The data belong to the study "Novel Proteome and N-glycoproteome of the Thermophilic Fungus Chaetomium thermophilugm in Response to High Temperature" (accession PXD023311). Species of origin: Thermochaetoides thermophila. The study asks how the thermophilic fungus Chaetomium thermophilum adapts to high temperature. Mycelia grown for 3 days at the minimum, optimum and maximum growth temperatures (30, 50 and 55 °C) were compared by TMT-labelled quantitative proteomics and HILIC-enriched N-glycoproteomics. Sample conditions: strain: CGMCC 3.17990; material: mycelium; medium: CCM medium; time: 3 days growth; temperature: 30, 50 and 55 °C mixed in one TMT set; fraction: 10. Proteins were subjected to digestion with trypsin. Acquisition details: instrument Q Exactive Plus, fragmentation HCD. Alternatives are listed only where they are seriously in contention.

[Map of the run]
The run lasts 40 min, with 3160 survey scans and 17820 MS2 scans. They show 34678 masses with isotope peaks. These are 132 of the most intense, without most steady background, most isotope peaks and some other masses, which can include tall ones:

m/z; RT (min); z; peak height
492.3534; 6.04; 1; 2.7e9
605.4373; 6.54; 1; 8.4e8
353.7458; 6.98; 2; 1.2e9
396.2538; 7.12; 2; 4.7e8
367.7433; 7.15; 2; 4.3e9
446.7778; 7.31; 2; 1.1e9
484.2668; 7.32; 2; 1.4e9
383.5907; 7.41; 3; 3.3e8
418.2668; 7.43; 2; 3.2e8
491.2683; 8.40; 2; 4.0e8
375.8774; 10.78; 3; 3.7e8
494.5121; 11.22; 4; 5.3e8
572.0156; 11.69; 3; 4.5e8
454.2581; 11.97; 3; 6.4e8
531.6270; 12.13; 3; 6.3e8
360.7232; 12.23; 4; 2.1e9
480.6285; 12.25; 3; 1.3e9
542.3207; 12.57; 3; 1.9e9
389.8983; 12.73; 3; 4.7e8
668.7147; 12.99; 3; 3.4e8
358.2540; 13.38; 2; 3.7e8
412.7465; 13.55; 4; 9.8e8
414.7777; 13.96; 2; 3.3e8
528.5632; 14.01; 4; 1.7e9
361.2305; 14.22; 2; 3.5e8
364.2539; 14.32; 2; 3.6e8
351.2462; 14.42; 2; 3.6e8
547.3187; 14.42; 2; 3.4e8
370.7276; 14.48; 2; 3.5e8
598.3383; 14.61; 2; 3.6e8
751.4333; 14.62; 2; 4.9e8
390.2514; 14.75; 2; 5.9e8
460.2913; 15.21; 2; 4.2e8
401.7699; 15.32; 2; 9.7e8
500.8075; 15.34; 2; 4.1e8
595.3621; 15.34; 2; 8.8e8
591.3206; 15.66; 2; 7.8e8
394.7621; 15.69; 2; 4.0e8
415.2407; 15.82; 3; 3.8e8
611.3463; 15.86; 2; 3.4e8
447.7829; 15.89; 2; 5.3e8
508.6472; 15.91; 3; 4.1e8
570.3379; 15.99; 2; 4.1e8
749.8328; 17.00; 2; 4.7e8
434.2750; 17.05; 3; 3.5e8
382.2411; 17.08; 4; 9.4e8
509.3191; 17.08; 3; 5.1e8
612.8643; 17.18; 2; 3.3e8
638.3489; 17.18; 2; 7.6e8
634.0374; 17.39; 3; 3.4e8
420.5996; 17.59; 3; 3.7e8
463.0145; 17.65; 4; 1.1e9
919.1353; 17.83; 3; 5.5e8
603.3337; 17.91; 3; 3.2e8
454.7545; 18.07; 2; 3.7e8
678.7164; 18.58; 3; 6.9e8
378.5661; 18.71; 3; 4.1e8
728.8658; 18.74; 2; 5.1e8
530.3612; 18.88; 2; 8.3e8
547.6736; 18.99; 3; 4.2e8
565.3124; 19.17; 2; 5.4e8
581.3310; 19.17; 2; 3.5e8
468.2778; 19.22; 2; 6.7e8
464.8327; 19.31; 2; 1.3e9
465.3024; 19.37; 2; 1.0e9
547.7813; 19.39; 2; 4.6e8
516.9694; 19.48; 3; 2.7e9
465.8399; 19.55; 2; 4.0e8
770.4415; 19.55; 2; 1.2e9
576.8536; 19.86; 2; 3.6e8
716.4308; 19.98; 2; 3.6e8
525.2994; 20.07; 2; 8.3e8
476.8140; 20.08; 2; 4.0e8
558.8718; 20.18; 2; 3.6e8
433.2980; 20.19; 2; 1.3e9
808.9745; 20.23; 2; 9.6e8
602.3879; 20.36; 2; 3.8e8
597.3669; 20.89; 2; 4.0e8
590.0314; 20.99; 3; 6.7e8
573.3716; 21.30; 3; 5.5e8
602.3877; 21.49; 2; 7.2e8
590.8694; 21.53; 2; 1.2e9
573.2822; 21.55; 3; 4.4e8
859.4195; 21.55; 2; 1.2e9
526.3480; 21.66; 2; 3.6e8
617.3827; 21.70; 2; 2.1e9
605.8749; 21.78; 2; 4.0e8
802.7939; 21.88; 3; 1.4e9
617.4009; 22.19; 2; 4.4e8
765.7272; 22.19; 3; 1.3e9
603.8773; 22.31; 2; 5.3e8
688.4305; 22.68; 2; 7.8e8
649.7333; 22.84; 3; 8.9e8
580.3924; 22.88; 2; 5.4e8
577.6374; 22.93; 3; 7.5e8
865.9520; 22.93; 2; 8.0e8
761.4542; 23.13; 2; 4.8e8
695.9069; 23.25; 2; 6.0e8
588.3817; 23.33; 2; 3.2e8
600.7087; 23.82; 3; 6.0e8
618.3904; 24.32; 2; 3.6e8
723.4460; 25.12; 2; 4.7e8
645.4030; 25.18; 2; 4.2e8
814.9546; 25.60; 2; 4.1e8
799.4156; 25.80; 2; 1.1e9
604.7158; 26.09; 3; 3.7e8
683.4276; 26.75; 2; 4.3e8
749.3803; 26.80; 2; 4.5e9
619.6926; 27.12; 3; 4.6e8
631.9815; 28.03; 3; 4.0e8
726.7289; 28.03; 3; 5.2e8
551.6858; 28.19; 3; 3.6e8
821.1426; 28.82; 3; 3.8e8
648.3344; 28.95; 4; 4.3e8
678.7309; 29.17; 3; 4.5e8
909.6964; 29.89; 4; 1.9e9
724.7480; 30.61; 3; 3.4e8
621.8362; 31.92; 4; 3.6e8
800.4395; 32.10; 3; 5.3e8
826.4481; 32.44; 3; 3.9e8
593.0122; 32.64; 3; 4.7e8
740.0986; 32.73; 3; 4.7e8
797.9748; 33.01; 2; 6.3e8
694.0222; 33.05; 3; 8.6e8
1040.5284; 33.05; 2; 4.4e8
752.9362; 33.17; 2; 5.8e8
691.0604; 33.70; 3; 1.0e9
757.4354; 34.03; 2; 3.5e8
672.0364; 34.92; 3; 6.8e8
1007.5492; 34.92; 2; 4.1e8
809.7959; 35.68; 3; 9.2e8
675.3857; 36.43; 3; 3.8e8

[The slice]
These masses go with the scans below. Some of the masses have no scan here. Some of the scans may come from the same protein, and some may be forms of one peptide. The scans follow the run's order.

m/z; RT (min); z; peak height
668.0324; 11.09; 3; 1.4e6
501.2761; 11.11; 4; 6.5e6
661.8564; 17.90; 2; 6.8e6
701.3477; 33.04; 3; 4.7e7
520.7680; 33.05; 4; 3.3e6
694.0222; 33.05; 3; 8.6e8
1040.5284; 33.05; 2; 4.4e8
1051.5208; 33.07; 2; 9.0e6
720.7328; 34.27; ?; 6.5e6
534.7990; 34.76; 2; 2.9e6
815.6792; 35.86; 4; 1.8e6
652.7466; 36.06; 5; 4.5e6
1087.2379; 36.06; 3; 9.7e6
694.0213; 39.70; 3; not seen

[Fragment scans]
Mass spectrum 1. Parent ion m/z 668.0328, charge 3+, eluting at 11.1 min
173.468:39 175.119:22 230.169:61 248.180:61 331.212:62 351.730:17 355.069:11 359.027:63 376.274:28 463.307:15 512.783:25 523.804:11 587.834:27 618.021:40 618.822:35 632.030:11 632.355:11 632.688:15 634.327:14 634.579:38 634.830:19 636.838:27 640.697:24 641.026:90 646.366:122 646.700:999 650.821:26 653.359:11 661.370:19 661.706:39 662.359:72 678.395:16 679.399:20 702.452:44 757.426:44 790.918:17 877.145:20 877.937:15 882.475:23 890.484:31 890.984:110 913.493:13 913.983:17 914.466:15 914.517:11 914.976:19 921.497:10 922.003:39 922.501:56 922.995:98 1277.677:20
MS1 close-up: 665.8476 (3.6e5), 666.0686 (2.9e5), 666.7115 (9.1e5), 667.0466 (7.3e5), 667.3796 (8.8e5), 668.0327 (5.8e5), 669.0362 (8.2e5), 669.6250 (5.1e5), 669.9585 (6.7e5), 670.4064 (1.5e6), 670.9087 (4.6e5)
Assignments: y1+ = 376.27; y3++ = 331.21; y6++ = 512.78; y8++ = 650.82; b2+ = 702.45; b2++ = 351.73; y8-CH4SO++ = 618.82; b7-CH4SO+ = 1277.68; precursor-CH4SO+++ = 646.70; precursor-NH3+++ = 662.36; whole tag = 230.17
Putative peptide: (tmt)-K(tmt)DM(ox)EFTDREK(tmt)
Certainty: 90%
Source protein: coproporphyrinogen oxidase (CTHT_0005000, G0RY10, Chaetomium thermophilum)

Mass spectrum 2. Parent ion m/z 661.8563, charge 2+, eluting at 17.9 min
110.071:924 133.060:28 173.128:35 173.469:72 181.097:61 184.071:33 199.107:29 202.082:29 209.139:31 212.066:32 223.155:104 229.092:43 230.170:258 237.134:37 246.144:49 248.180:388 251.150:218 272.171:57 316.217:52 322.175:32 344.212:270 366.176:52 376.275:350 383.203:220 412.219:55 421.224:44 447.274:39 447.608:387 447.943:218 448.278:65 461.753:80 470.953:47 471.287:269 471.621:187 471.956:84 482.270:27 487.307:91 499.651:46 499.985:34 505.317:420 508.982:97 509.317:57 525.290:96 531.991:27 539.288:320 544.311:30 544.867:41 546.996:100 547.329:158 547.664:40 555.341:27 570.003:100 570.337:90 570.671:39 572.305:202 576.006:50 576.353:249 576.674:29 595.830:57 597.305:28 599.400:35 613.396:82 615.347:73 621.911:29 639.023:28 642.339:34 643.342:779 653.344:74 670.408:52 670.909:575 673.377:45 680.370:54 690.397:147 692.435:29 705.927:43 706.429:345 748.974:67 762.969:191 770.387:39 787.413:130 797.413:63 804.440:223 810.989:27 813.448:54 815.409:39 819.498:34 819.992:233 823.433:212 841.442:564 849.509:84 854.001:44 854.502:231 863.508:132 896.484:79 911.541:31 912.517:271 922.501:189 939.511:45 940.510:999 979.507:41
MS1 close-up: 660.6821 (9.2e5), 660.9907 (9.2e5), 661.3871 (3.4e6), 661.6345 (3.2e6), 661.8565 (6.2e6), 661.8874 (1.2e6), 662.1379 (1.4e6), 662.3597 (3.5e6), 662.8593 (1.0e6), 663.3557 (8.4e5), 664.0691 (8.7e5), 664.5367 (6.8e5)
Assignments: y1+ = 133.06; y2+ = 246.14; y3+ = 383.20; y4+ = 482.27; y6+ = 680.37; y9+ = 979.51; b1+ = 344.21; b3+ = 572.31; b4+ = 643.34; b6+ = 841.44; b7+ = 940.51; b8++ = 539.29; b9++ = 595.83; y3-NH3+ = 366.18; b6-H2O+ = 823.43; b7-H2O+ = 922.50; a1+ = 316.22; a3+ = 544.31; a4+ = 615.35; a6+ = 813.45; a7+ = 912.52; precursor-NH3++ = 653.34; int(PMAPTV) = 597.31; imm. H = 110.07; whole tag = 230.17
Putative peptide: (tmt)-NPMAPTVHLN
Certainty: 99%
Source protein: coproporphyrinogen oxidase (CTHT_0005000, G0RY10, Chaetomium thermophilum)

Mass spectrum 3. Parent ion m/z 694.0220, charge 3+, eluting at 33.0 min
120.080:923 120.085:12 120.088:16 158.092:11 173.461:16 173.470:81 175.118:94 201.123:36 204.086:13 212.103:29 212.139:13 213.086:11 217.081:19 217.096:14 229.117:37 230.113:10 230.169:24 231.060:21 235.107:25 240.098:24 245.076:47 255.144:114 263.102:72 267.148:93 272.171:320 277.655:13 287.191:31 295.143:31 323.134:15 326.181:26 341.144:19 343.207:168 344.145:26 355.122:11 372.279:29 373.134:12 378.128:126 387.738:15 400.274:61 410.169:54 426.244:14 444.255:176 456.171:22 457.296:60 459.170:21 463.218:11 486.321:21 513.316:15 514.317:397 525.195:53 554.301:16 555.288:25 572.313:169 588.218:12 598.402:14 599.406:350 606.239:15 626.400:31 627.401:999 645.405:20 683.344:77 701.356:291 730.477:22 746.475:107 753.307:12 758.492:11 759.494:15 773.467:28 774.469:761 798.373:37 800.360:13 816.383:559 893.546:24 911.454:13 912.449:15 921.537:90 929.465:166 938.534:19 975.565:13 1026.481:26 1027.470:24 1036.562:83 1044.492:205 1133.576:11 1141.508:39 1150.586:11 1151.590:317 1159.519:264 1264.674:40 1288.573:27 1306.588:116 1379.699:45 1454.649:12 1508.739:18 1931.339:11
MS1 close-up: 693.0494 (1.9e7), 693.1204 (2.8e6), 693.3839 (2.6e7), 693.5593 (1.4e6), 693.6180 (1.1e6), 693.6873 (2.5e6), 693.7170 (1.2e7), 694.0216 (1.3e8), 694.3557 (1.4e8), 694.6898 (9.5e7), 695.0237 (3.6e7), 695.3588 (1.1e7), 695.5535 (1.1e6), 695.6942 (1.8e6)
Assignments: y1+ = 175.12; y2+ = 272.17; y3+ = 343.21; y4+ = 444.26; y5+ = 572.31; y6+ = 701.36; y7+ = 816.38; y8+ = 929.47; y9+ = 1044.49; y10+ = 1159.52; y11+ = 1306.59; b1+ = 287.19; b2+ = 400.27; b3+ = 457.30; b4+ = 514.32; b5+ = 627.40; b6+ = 774.47; b7+ = 921.54; b8+ = 1036.56; b9+ = 1151.59; b10+ = 1264.67; b11+ = 1379.70; b12+ = 1508.74; y1-NH3+ = 158.09; y2-NH3+ = 255.14; y3-NH3+ = 326.18; y4-H2O+ = 426.24; y5-H2O+ = 554.30; y5-NH3+ = 555.29; y5-H2O++ = 277.66; y6-H2O+ = 683.34; y7-H2O+ = 798.37; y8-H2O+ = 911.45; y9-H2O+ = 1026.48; y9-NH3+ = 1027.47; y10-H2O+ = 1141.51; y11-H2O+ = 1288.57; b9-H2O+ = 1133.58; a2+ = 372.28; a4+ = 486.32; a5+ = 599.41; a6+ = 746.48; a7+ = 893.55; int(DL-CO) = 201.12; int(QT-H2O) = 212.10; int(DE-CO) = 217.08; int(DL) = 229.12; int(QT) = 230.11; int(DD) = 231.06; int(FD-CO) = 235.11; int(DE) = 245.08; int(FD) = 263.10; int(FF-CO) = 267.15; int(FF) = 295.14; int(DDL) = 344.15; int(DEQ-H2O) = 355.12; int(DEQ) = 373.13; int(FDD) = 378.13; int(FFD) = 410.17; int(DDLD) = 459.17; int(FFDD) = 525.20; imm. F = 120.08; whole tag = 230.17
Putative peptide: (tmt)-GIGGIFFDDLDEQTAPR
Certainty: 99%
Source protein: coproporphyrinogen oxidase (CTHT_0005000, G0RY10, Chaetomium thermophilum)

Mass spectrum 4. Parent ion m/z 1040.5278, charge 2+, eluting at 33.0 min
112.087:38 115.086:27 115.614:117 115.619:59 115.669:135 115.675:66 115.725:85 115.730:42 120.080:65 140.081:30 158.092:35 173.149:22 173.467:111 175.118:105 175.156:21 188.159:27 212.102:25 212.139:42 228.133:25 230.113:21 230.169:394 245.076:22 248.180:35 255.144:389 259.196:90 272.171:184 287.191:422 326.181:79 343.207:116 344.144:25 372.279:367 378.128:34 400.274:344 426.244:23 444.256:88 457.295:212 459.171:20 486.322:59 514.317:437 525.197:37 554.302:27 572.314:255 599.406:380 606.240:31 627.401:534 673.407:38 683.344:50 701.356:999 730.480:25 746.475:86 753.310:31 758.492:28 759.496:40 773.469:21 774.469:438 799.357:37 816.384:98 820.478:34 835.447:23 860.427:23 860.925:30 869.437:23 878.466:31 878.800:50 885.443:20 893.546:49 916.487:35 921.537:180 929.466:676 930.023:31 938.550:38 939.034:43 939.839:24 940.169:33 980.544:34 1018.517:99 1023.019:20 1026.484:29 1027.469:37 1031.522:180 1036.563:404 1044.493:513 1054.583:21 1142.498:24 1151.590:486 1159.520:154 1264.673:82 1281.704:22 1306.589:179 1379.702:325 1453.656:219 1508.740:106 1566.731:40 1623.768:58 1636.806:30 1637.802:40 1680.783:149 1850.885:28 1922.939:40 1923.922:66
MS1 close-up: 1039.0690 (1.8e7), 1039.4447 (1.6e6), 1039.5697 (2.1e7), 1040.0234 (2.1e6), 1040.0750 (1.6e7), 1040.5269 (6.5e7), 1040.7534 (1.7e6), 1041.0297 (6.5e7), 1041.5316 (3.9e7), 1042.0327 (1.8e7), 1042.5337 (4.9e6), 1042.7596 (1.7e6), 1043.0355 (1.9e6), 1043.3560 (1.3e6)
Same neutral mass as scan 3, at another charge and at about the same time. Recurring here: that scan's y4+, y5+, y6+, y7+, y8+, y9+, y10+ and y11+.
Assignments: y1+ = 175.12; y2+ = 272.17; y3+ = 343.21; y4+ = 444.26; y5+ = 572.31; y6+ = 701.36; y7+ = 816.38; y8+ = 929.47; y9+ = 1044.49; y10+ = 1159.52; y11+ = 1306.59; y12+ = 1453.66; y13+ = 1566.73; y14+ = 1623.77; y15+ = 1680.78; b1+ = 287.19; b2+ = 400.27; b3+ = 457.30; b4+ = 514.32; b5+ = 627.40; b6+ = 774.47; b7+ = 921.54; b8+ = 1036.56; b9+ = 1151.59; b10+ = 1264.67; b11+ = 1379.70; b12+ = 1508.74; b13+ = 1636.81; y1-NH3+ = 158.09; y2-NH3+ = 255.14; y3-NH3+ = 326.18; y4-H2O+ = 426.24; y5-H2O+ = 554.30; y6-H2O+ = 683.34; y7-NH3+ = 799.36; y9-H2O+ = 1026.48; y9-NH3+ = 1027.47; y10-NH3+ = 1142.50; a1+ = 259.20; a2+ = 372.28; a4+ = 486.32; a5+ = 599.41; a6+ = 746.48; a7+ = 893.55; precursor-H2O++ = 1031.52; int(QT-H2O) = 212.10; int(IGG) = 228.13; int(QT) = 230.11; int(DE) = 245.08; int(DDL) = 344.14; int(FDD) = 378.13; int(DDLD) = 459.17; int(FFDD) = 525.20; imm. R-NH3 = 112.09; imm. F = 120.08; whole tag = 230.17; b13+ M+1 = 1637.80
Putative peptide: (tmt)-GIGGIFFDDLDEQTAPR
Certainty: 99%
Source protein: coproporphyrinogen oxidase (CTHT_0005000, G0RY10, Chaetomium thermophilum)

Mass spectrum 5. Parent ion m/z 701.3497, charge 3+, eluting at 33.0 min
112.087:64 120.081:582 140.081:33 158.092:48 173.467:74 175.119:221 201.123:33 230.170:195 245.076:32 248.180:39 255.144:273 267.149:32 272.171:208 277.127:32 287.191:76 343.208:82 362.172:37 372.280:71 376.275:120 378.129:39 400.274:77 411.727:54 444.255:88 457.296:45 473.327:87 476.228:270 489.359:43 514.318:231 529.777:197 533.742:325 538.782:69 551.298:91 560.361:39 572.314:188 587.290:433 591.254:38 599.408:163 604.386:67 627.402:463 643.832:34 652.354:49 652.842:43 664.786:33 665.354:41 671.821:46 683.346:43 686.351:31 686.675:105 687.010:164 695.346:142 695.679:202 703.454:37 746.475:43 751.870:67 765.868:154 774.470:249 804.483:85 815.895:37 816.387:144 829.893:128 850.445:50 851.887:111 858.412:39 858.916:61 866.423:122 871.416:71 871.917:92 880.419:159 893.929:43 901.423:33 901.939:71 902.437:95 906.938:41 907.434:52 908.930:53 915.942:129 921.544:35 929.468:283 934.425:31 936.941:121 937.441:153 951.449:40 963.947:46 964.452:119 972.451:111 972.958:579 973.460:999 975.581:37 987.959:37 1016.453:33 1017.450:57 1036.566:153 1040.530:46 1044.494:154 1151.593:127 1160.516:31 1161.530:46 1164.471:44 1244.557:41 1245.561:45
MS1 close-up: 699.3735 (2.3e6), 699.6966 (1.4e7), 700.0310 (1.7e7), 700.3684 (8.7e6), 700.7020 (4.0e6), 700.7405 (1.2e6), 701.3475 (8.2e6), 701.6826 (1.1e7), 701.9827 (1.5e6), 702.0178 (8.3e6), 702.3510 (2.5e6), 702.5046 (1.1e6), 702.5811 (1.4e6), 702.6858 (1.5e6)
Assignments: no assignments
Putative peptide: not identified

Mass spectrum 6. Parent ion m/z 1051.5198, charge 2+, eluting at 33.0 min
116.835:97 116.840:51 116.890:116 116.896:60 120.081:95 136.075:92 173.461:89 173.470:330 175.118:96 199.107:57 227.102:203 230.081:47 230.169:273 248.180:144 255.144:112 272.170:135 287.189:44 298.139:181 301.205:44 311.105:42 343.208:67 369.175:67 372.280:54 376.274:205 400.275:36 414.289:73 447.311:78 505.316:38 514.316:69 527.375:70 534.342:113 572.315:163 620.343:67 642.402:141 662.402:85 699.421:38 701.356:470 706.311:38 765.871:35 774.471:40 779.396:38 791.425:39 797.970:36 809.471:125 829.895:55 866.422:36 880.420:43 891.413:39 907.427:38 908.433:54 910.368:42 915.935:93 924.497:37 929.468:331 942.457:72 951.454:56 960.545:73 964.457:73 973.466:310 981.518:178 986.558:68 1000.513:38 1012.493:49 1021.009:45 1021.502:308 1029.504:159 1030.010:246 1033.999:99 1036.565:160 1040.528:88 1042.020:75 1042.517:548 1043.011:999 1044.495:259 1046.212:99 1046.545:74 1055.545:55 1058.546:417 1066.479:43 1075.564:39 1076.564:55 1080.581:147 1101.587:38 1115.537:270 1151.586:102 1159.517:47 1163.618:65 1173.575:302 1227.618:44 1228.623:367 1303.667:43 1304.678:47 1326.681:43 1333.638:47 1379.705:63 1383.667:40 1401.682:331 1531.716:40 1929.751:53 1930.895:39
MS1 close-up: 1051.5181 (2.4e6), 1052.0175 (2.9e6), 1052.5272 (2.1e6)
Against scan 3, this peptide measures about 21.98 Da heavier. Shared peaks include that scan's b6+, y1+, y2+, y3+, y5+, y6+, y8+ and y9+. Moved by the same mass: that scan's b8+ to 1058.55, b9+ to 1173.58, b11+ to 1401.68.
Assignments: y1+ = 175.12; y2+ = 272.17; y3+ = 343.21; y5+ = 572.32; y6+ = 701.36; y8+ = 929.47; y9+ = 1044.50; y16++ = 908.43; b1+ = 287.19; b2+ = 400.28; b4+ = 514.32; b6+ = 774.47; b8+ = 1058.55; b9+ = 1173.58; b11+ = 1401.68; y2-NH3+ = 255.14; b8-H2O+ = 1040.53; b11-H2O+ = 1383.67; a2+ = 372.28; precursor-H2O++ = 1042.52; precursor-NH3++ = 1043.01; imm. F = 120.08; whole tag = 230.17
Putative peptide: (tmt)-GIGGIFFDDLDEQTAPR with a sodium ion in place of a proton (+21.982 Da) (unlocalised)
Certainty: 90%
Source protein: coproporphyrinogen oxidase (CTHT_0005000, G0RY10, Chaetomium thermophilum)

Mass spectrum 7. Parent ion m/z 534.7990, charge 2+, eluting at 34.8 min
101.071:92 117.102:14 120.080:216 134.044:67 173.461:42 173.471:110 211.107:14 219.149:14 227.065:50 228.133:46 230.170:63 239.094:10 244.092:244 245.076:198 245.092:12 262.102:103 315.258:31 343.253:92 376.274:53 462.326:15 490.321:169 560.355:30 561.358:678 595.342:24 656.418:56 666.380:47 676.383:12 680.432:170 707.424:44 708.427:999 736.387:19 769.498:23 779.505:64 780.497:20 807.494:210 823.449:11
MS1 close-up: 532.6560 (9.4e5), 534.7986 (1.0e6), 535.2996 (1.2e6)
Assignments: y1+ = 134.04; y2+ = 262.10; b1+ = 343.25; b2+ = 490.32; b3+ = 561.36; b4+ = 708.43; b5+ = 807.49; y2-H2O+ = 244.09; y2-NH3+ = 245.08; a1+ = 315.26; a2+ = 462.33; a4+ = 680.43; a5+ = 779.51; int(VQ) = 228.13; imm. Q = 101.07; imm. F = 120.08; whole tag = 230.17
Putative peptide: (tmt)-LFAFVQD
Certainty: 99%
Source protein: coproporphyrinogen oxidase (CTHT_0005000, G0RY10, Chaetomium thermophilum)

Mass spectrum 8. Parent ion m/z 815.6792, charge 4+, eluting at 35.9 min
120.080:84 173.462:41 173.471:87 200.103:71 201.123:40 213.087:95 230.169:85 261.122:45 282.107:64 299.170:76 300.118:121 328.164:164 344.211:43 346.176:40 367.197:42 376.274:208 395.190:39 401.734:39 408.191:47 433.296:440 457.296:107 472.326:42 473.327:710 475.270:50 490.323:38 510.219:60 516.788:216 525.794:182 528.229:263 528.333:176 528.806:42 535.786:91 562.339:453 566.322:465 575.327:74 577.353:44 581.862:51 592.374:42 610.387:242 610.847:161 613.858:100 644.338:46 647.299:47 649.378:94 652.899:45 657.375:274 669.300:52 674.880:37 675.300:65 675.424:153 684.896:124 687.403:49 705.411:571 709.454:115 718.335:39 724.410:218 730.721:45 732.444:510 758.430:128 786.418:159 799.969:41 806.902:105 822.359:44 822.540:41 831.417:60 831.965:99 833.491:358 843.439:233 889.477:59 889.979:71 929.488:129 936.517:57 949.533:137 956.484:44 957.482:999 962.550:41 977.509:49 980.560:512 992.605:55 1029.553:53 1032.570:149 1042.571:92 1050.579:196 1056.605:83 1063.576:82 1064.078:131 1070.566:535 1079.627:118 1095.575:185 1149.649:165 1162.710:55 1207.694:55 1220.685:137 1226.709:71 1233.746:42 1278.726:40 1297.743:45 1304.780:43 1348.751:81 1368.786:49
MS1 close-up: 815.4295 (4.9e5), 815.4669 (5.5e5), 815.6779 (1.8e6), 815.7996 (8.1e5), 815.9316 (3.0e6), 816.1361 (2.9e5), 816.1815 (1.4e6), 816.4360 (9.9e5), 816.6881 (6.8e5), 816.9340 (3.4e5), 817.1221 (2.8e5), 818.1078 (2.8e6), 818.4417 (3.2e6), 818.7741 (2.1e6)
Assignments: y1+ = 376.27; y2+ = 473.33; y3+ = 610.39; y4+ = 709.45; y5+ = 822.54; y7+ = 1056.61; y7++ = 528.81; y9+ = 1226.71; y9++ = 613.86; y10+ = 1297.74; y10++ = 649.38; y11+ = 1368.79; y11++ = 684.90; y12++ = 758.43; y13++ = 831.97; y14++ = 889.48; y18++ = 1095.58; y18+++ = 730.72; b1+ = 344.21; b2+ = 457.30; b3+ = 528.33; b4+ = 657.38; b5+ = 786.42; b6+ = 843.44; b7+ = 957.48; b8+ = 1070.57; y3-H2O+ = 592.37; y7-CH4SO+ = 992.61; y9-CH4SO+ = 1162.71; y9-CH4SO++ = 581.86; y10-CH4SO+ = 1233.75; y11-CH4SO+ = 1304.78; y11-CH4SO++ = 652.90; y13-CH4SO++ = 799.97; y18-CH4SO++ = 1063.58; a7+ = 929.49; a8+ = 1042.57; int(AAG) = 200.10; int(PDS-H2O) = 282.11; int(PDS) = 300.12; int(PDSLD) = 528.23; int(PDSLDF) = 675.30; imm. F = 120.08; whole tag = 230.17; y14++ M+1 = 889.98; y18-CH4SO++ M+1 = 1064.08
Putative peptide: (tmt)-NIAEEGNIPDSLDFFAAGLSM(ox)IVHPK(tmt)
Certainty: 99%
Source protein: coproporphyrinogen oxidase (CTHT_0005000, G0RY10, Chaetomium thermophilum)

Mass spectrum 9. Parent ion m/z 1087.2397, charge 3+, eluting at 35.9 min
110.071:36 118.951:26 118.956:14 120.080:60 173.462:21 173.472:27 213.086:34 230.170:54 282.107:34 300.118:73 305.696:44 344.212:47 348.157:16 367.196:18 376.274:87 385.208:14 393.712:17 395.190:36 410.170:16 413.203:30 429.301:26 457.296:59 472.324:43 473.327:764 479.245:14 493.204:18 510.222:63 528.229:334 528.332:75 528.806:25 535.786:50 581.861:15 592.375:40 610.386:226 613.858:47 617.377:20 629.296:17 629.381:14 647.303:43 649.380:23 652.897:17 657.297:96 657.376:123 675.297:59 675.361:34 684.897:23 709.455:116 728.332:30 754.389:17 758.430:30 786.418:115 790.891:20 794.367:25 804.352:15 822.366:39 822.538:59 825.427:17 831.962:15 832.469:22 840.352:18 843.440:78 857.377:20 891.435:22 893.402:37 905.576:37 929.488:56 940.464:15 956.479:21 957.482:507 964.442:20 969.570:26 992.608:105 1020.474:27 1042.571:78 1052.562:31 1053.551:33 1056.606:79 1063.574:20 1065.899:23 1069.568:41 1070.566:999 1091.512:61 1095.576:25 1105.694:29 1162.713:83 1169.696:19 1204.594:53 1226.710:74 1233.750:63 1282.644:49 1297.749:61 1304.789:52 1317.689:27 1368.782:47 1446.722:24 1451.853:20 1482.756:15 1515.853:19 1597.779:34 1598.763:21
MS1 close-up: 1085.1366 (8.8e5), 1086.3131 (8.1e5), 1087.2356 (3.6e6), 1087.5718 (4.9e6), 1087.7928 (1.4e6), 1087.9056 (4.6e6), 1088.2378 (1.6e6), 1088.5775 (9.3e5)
The same neutral mass as scan 8, in a different charge state and at about the same time. Shared peaks include scan 8's y9++, y10+, y10++, y11+, y11++, y12++, y13++ and y18++.
Assignments: y1+ = 376.27; y2+ = 473.33; y3+ = 610.39; y3++ = 305.70; y4+ = 709.46; y5+ = 822.54; y6+ = 969.57; y7+ = 1056.61; y7++ = 528.81; y8+ = 1169.70; y9+ = 1226.71; y9++ = 613.86; y10+ = 1297.75; y10++ = 649.38; y11+ = 1368.78; y11++ = 684.90; y12+ = 1515.85; y12++ = 758.43; y13++ = 831.96; y18++ = 1095.58; b1+ = 344.21; b2+ = 457.30; b3+ = 528.33; b4+ = 657.38; b5+ = 786.42; b6+ = 843.44; b7+ = 957.48; b8+ = 1070.57; b10+ = 1282.64; b12+ = 1482.76; b13+ = 1597.78; y3-H2O+ = 592.38; y6-CH4SO+ = 905.58; y7-CH4SO+ = 992.61; y8-CH4SO+ = 1105.69; y9-CH4SO+ = 1162.71; y9-CH4SO++ = 581.86; y10-CH4SO+ = 1233.75; y10-CH4SO++ = 617.38; y11-CH4SO+ = 1304.79; y11-CH4SO++ = 652.90; y12-CH4SO+ = 1451.85; y18-CH4SO++ = 1063.57; b6-H2O+ = 825.43; b7-NH3+ = 940.46; b8-H2O+ = 1052.56; a2+ = 429.30; a4+ = 629.38; a7+ = 929.49; a8+ = 1042.57; precursor-CH4SO+++ = 1065.90; int(PD) = 213.09; int(PDS-H2O) = 282.11; int(PDS) = 300.12; int(LSM(ox)) = 348.16; int(DFF) = 410.17; int(IPDS) = 413.20; int(PDSLD) = 528.23; int(PDSLDF) = 675.30; imm. H = 110.07; imm. F = 120.08; whole tag = 230.17; y13++ M+1 = 832.47
Putative peptide: (tmt)-NIAEEGNIPDSLDFFAAGLSM(ox)IVHPK(tmt)
Certainty: 99%
Source protein: coproporphyrinogen oxidase (CTHT_0005000, G0RY10, Chaetomium thermophilum)

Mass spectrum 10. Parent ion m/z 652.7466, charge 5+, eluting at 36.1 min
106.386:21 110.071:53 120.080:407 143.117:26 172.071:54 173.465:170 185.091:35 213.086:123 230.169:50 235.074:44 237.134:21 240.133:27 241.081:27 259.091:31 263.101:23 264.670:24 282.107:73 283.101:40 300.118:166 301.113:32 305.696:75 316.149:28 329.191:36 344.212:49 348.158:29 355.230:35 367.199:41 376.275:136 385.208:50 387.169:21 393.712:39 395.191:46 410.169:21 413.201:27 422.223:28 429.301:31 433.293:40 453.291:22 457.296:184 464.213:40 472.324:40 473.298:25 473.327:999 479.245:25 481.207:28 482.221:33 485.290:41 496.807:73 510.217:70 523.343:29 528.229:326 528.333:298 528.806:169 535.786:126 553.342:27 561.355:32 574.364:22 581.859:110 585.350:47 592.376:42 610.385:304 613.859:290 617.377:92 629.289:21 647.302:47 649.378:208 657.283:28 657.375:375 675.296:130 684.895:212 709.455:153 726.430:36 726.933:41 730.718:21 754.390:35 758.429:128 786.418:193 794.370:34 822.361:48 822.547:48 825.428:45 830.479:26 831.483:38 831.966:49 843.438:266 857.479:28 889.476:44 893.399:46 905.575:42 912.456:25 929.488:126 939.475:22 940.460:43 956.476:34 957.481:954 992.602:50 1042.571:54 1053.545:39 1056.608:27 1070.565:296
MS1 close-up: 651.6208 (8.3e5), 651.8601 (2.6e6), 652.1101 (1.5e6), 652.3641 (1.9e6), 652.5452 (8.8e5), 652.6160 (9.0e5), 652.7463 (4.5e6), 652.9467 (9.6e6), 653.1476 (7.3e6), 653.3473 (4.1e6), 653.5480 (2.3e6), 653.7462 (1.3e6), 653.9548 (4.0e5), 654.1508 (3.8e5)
The same neutral mass as scan 9, in a different charge state and at about the same time. Recurring here: that scan's y4+, y7+, y7++, y9++, y10++, y11++, y12++ and y13++.
Assignments: y1+ = 376.28; y2+ = 473.33; y3+ = 610.39; y3++ = 305.70; y4+ = 709.46; y4++ = 355.23; y6++ = 485.29; y7+ = 1056.61; y7++ = 528.81; y8++ = 585.35; y9++ = 613.86; y10++ = 649.38; y11++ = 684.90; y12++ = 758.43; y13++ = 831.97; y14++ = 889.48; y18+++ = 730.72; y21+++ = 825.43; b1+ = 344.21; b2+ = 457.30; b3+ = 528.33; b4+ = 657.38; b5+ = 786.42; b6+ = 843.44; b7+ = 957.48; b8+ = 1070.57; y3-H2O+ = 592.38; y6-CH4SO+ = 905.58; y6-CH4SO++ = 453.29; y7-CH4SO+ = 992.60; y7-CH4SO++ = 496.81; y9-CH4SO++ = 581.86; y10-CH4SO++ = 617.38; y12-CH4SO++ = 726.43; y14-CH4SO++ = 857.48; b7-H2O+ = 939.48; b7-NH3+ = 940.46; b8-NH3+ = 1053.55; a2+ = 429.30; a7+ = 929.49; a8+ = 1042.57; int(GN) = 172.07; int(PD-CO) = 185.09; int(PD) = 213.09; int(SM(ox)) = 235.07; int(VH) = 237.13; int(EE-H2O) = 241.08; int(EE) = 259.09; int(DF) = 263.10; int(PDS-H2O) = 282.11; int(EGN-H2O) = 283.10; int(PDS) = 300.12; int(EGN) = 301.11; int(DSL) = 316.15; int(LSM(ox)) = 348.16; int(DFF) = 410.17; int(IPDS) = 413.20; int(DFFA) = 481.21; int(PDSLD) = 528.23; int(PDSLDF) = 675.30; imm. H = 110.07; imm. F = 120.08; whole tag = 230.17; y12-CH4SO++ M+1 = 726.93
Putative peptide: (tmt)-NIAEEGNIPDSLDFFAAGLSM(ox)IVHPK(tmt)
Certainty: 99%
Source protein: coproporphyrinogen oxidase (CTHT_0005000, G0RY10, Chaetomium thermophilum)

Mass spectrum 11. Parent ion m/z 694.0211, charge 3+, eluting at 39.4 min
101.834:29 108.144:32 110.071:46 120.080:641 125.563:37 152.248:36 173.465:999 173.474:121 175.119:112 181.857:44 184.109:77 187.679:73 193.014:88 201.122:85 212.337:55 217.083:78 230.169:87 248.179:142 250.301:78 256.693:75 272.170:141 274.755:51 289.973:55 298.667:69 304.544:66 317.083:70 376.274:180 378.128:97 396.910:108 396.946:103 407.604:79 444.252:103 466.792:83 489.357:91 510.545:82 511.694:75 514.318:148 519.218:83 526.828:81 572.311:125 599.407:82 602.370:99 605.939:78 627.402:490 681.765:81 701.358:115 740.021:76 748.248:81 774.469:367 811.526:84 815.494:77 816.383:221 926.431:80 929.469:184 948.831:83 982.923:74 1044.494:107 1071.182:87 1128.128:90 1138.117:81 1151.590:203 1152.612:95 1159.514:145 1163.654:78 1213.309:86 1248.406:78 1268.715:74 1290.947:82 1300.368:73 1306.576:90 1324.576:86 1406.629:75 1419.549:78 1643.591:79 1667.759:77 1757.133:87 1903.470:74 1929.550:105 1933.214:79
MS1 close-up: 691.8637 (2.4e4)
The same neutral mass as scan 4, in a different charge state, but 6 min later. Recurring here: that scan's y4+, y5+, y6+, y7+, y8+, y9+, y10+ and y11+.
Assignments: y1+ = 175.12; y2+ = 272.17; y4+ = 444.25; y5+ = 572.31; y6+ = 701.36; y7+ = 816.38; y8+ = 929.47; y9+ = 1044.49; y10+ = 1159.51; y11+ = 1306.58; b4+ = 514.32; b5+ = 627.40; b6+ = 774.47; b9+ = 1151.59; a5+ = 599.41; int(FDD) = 378.13; imm. F = 120.08; whole tag = 230.17
Putative peptide: (tmt)-GIGGIFFDDLDEQTAPR
Certainty: 99%
Source protein: coproporphyrinogen oxidase (CTHT_0005000, G0RY10, Chaetomium thermophilum)

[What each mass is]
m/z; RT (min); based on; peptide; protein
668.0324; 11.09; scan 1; (tmt)-K(tmt)DM(ox)EFTDREK(tmt); coproporphyrinogen oxidase (G0RY10)
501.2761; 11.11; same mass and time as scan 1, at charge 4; (tmt)-K(tmt)DM(ox)EFTDREK(tmt); coproporphyrinogen oxidase (G0RY10)
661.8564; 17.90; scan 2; (tmt)-NPMAPTVHLN; coproporphyrinogen oxidase (G0RY10)
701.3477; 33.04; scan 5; unlabelled; -
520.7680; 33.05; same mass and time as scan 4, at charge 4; (tmt)-GIGGIFFDDLDEQTAPR; coproporphyrinogen oxidase (G0RY10)
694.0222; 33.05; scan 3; (tmt)-GIGGIFFDDLDEQTAPR; coproporphyrinogen oxidase (G0RY10)
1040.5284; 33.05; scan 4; (tmt)-GIGGIFFDDLDEQTAPR; coproporphyrinogen oxidase (G0RY10)
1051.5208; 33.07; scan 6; (tmt)-GIGGIFFDDLDEQTAPR + a sodium ion in place of a proton (+21.982 Da) (site open); coproporphyrinogen oxidase (G0RY10)
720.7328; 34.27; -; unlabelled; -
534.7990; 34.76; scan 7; (tmt)-LFAFVQD; coproporphyrinogen oxidase (G0RY10)
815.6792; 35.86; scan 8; (tmt)-NIAEEGNIPDSLDFFAAGLSM(ox)IVHPK(tmt); coproporphyrinogen oxidase (G0RY10)
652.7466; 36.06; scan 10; (tmt)-NIAEEGNIPDSLDFFAAGLSM(ox)IVHPK(tmt); coproporphyrinogen oxidase (G0RY10)
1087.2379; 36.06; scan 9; (tmt)-NIAEEGNIPDSLDFFAAGLSM(ox)IVHPK(tmt); coproporphyrinogen oxidase (G0RY10)
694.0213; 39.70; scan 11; (tmt)-GIGGIFFDDLDEQTAPR; coproporphyrinogen oxidase (G0RY10)

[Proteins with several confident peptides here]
- Scans 1, 2, 3, 4, 6, 7, 8, 9, 10 and 11: 5 peptides of coproporphyrinogen oxidase (CTHT_0005000, G0RY10, Chaetomium thermophilum). These scans cover residues 103-138, 215-231, 234-240 and 257-266 of its 337 residues.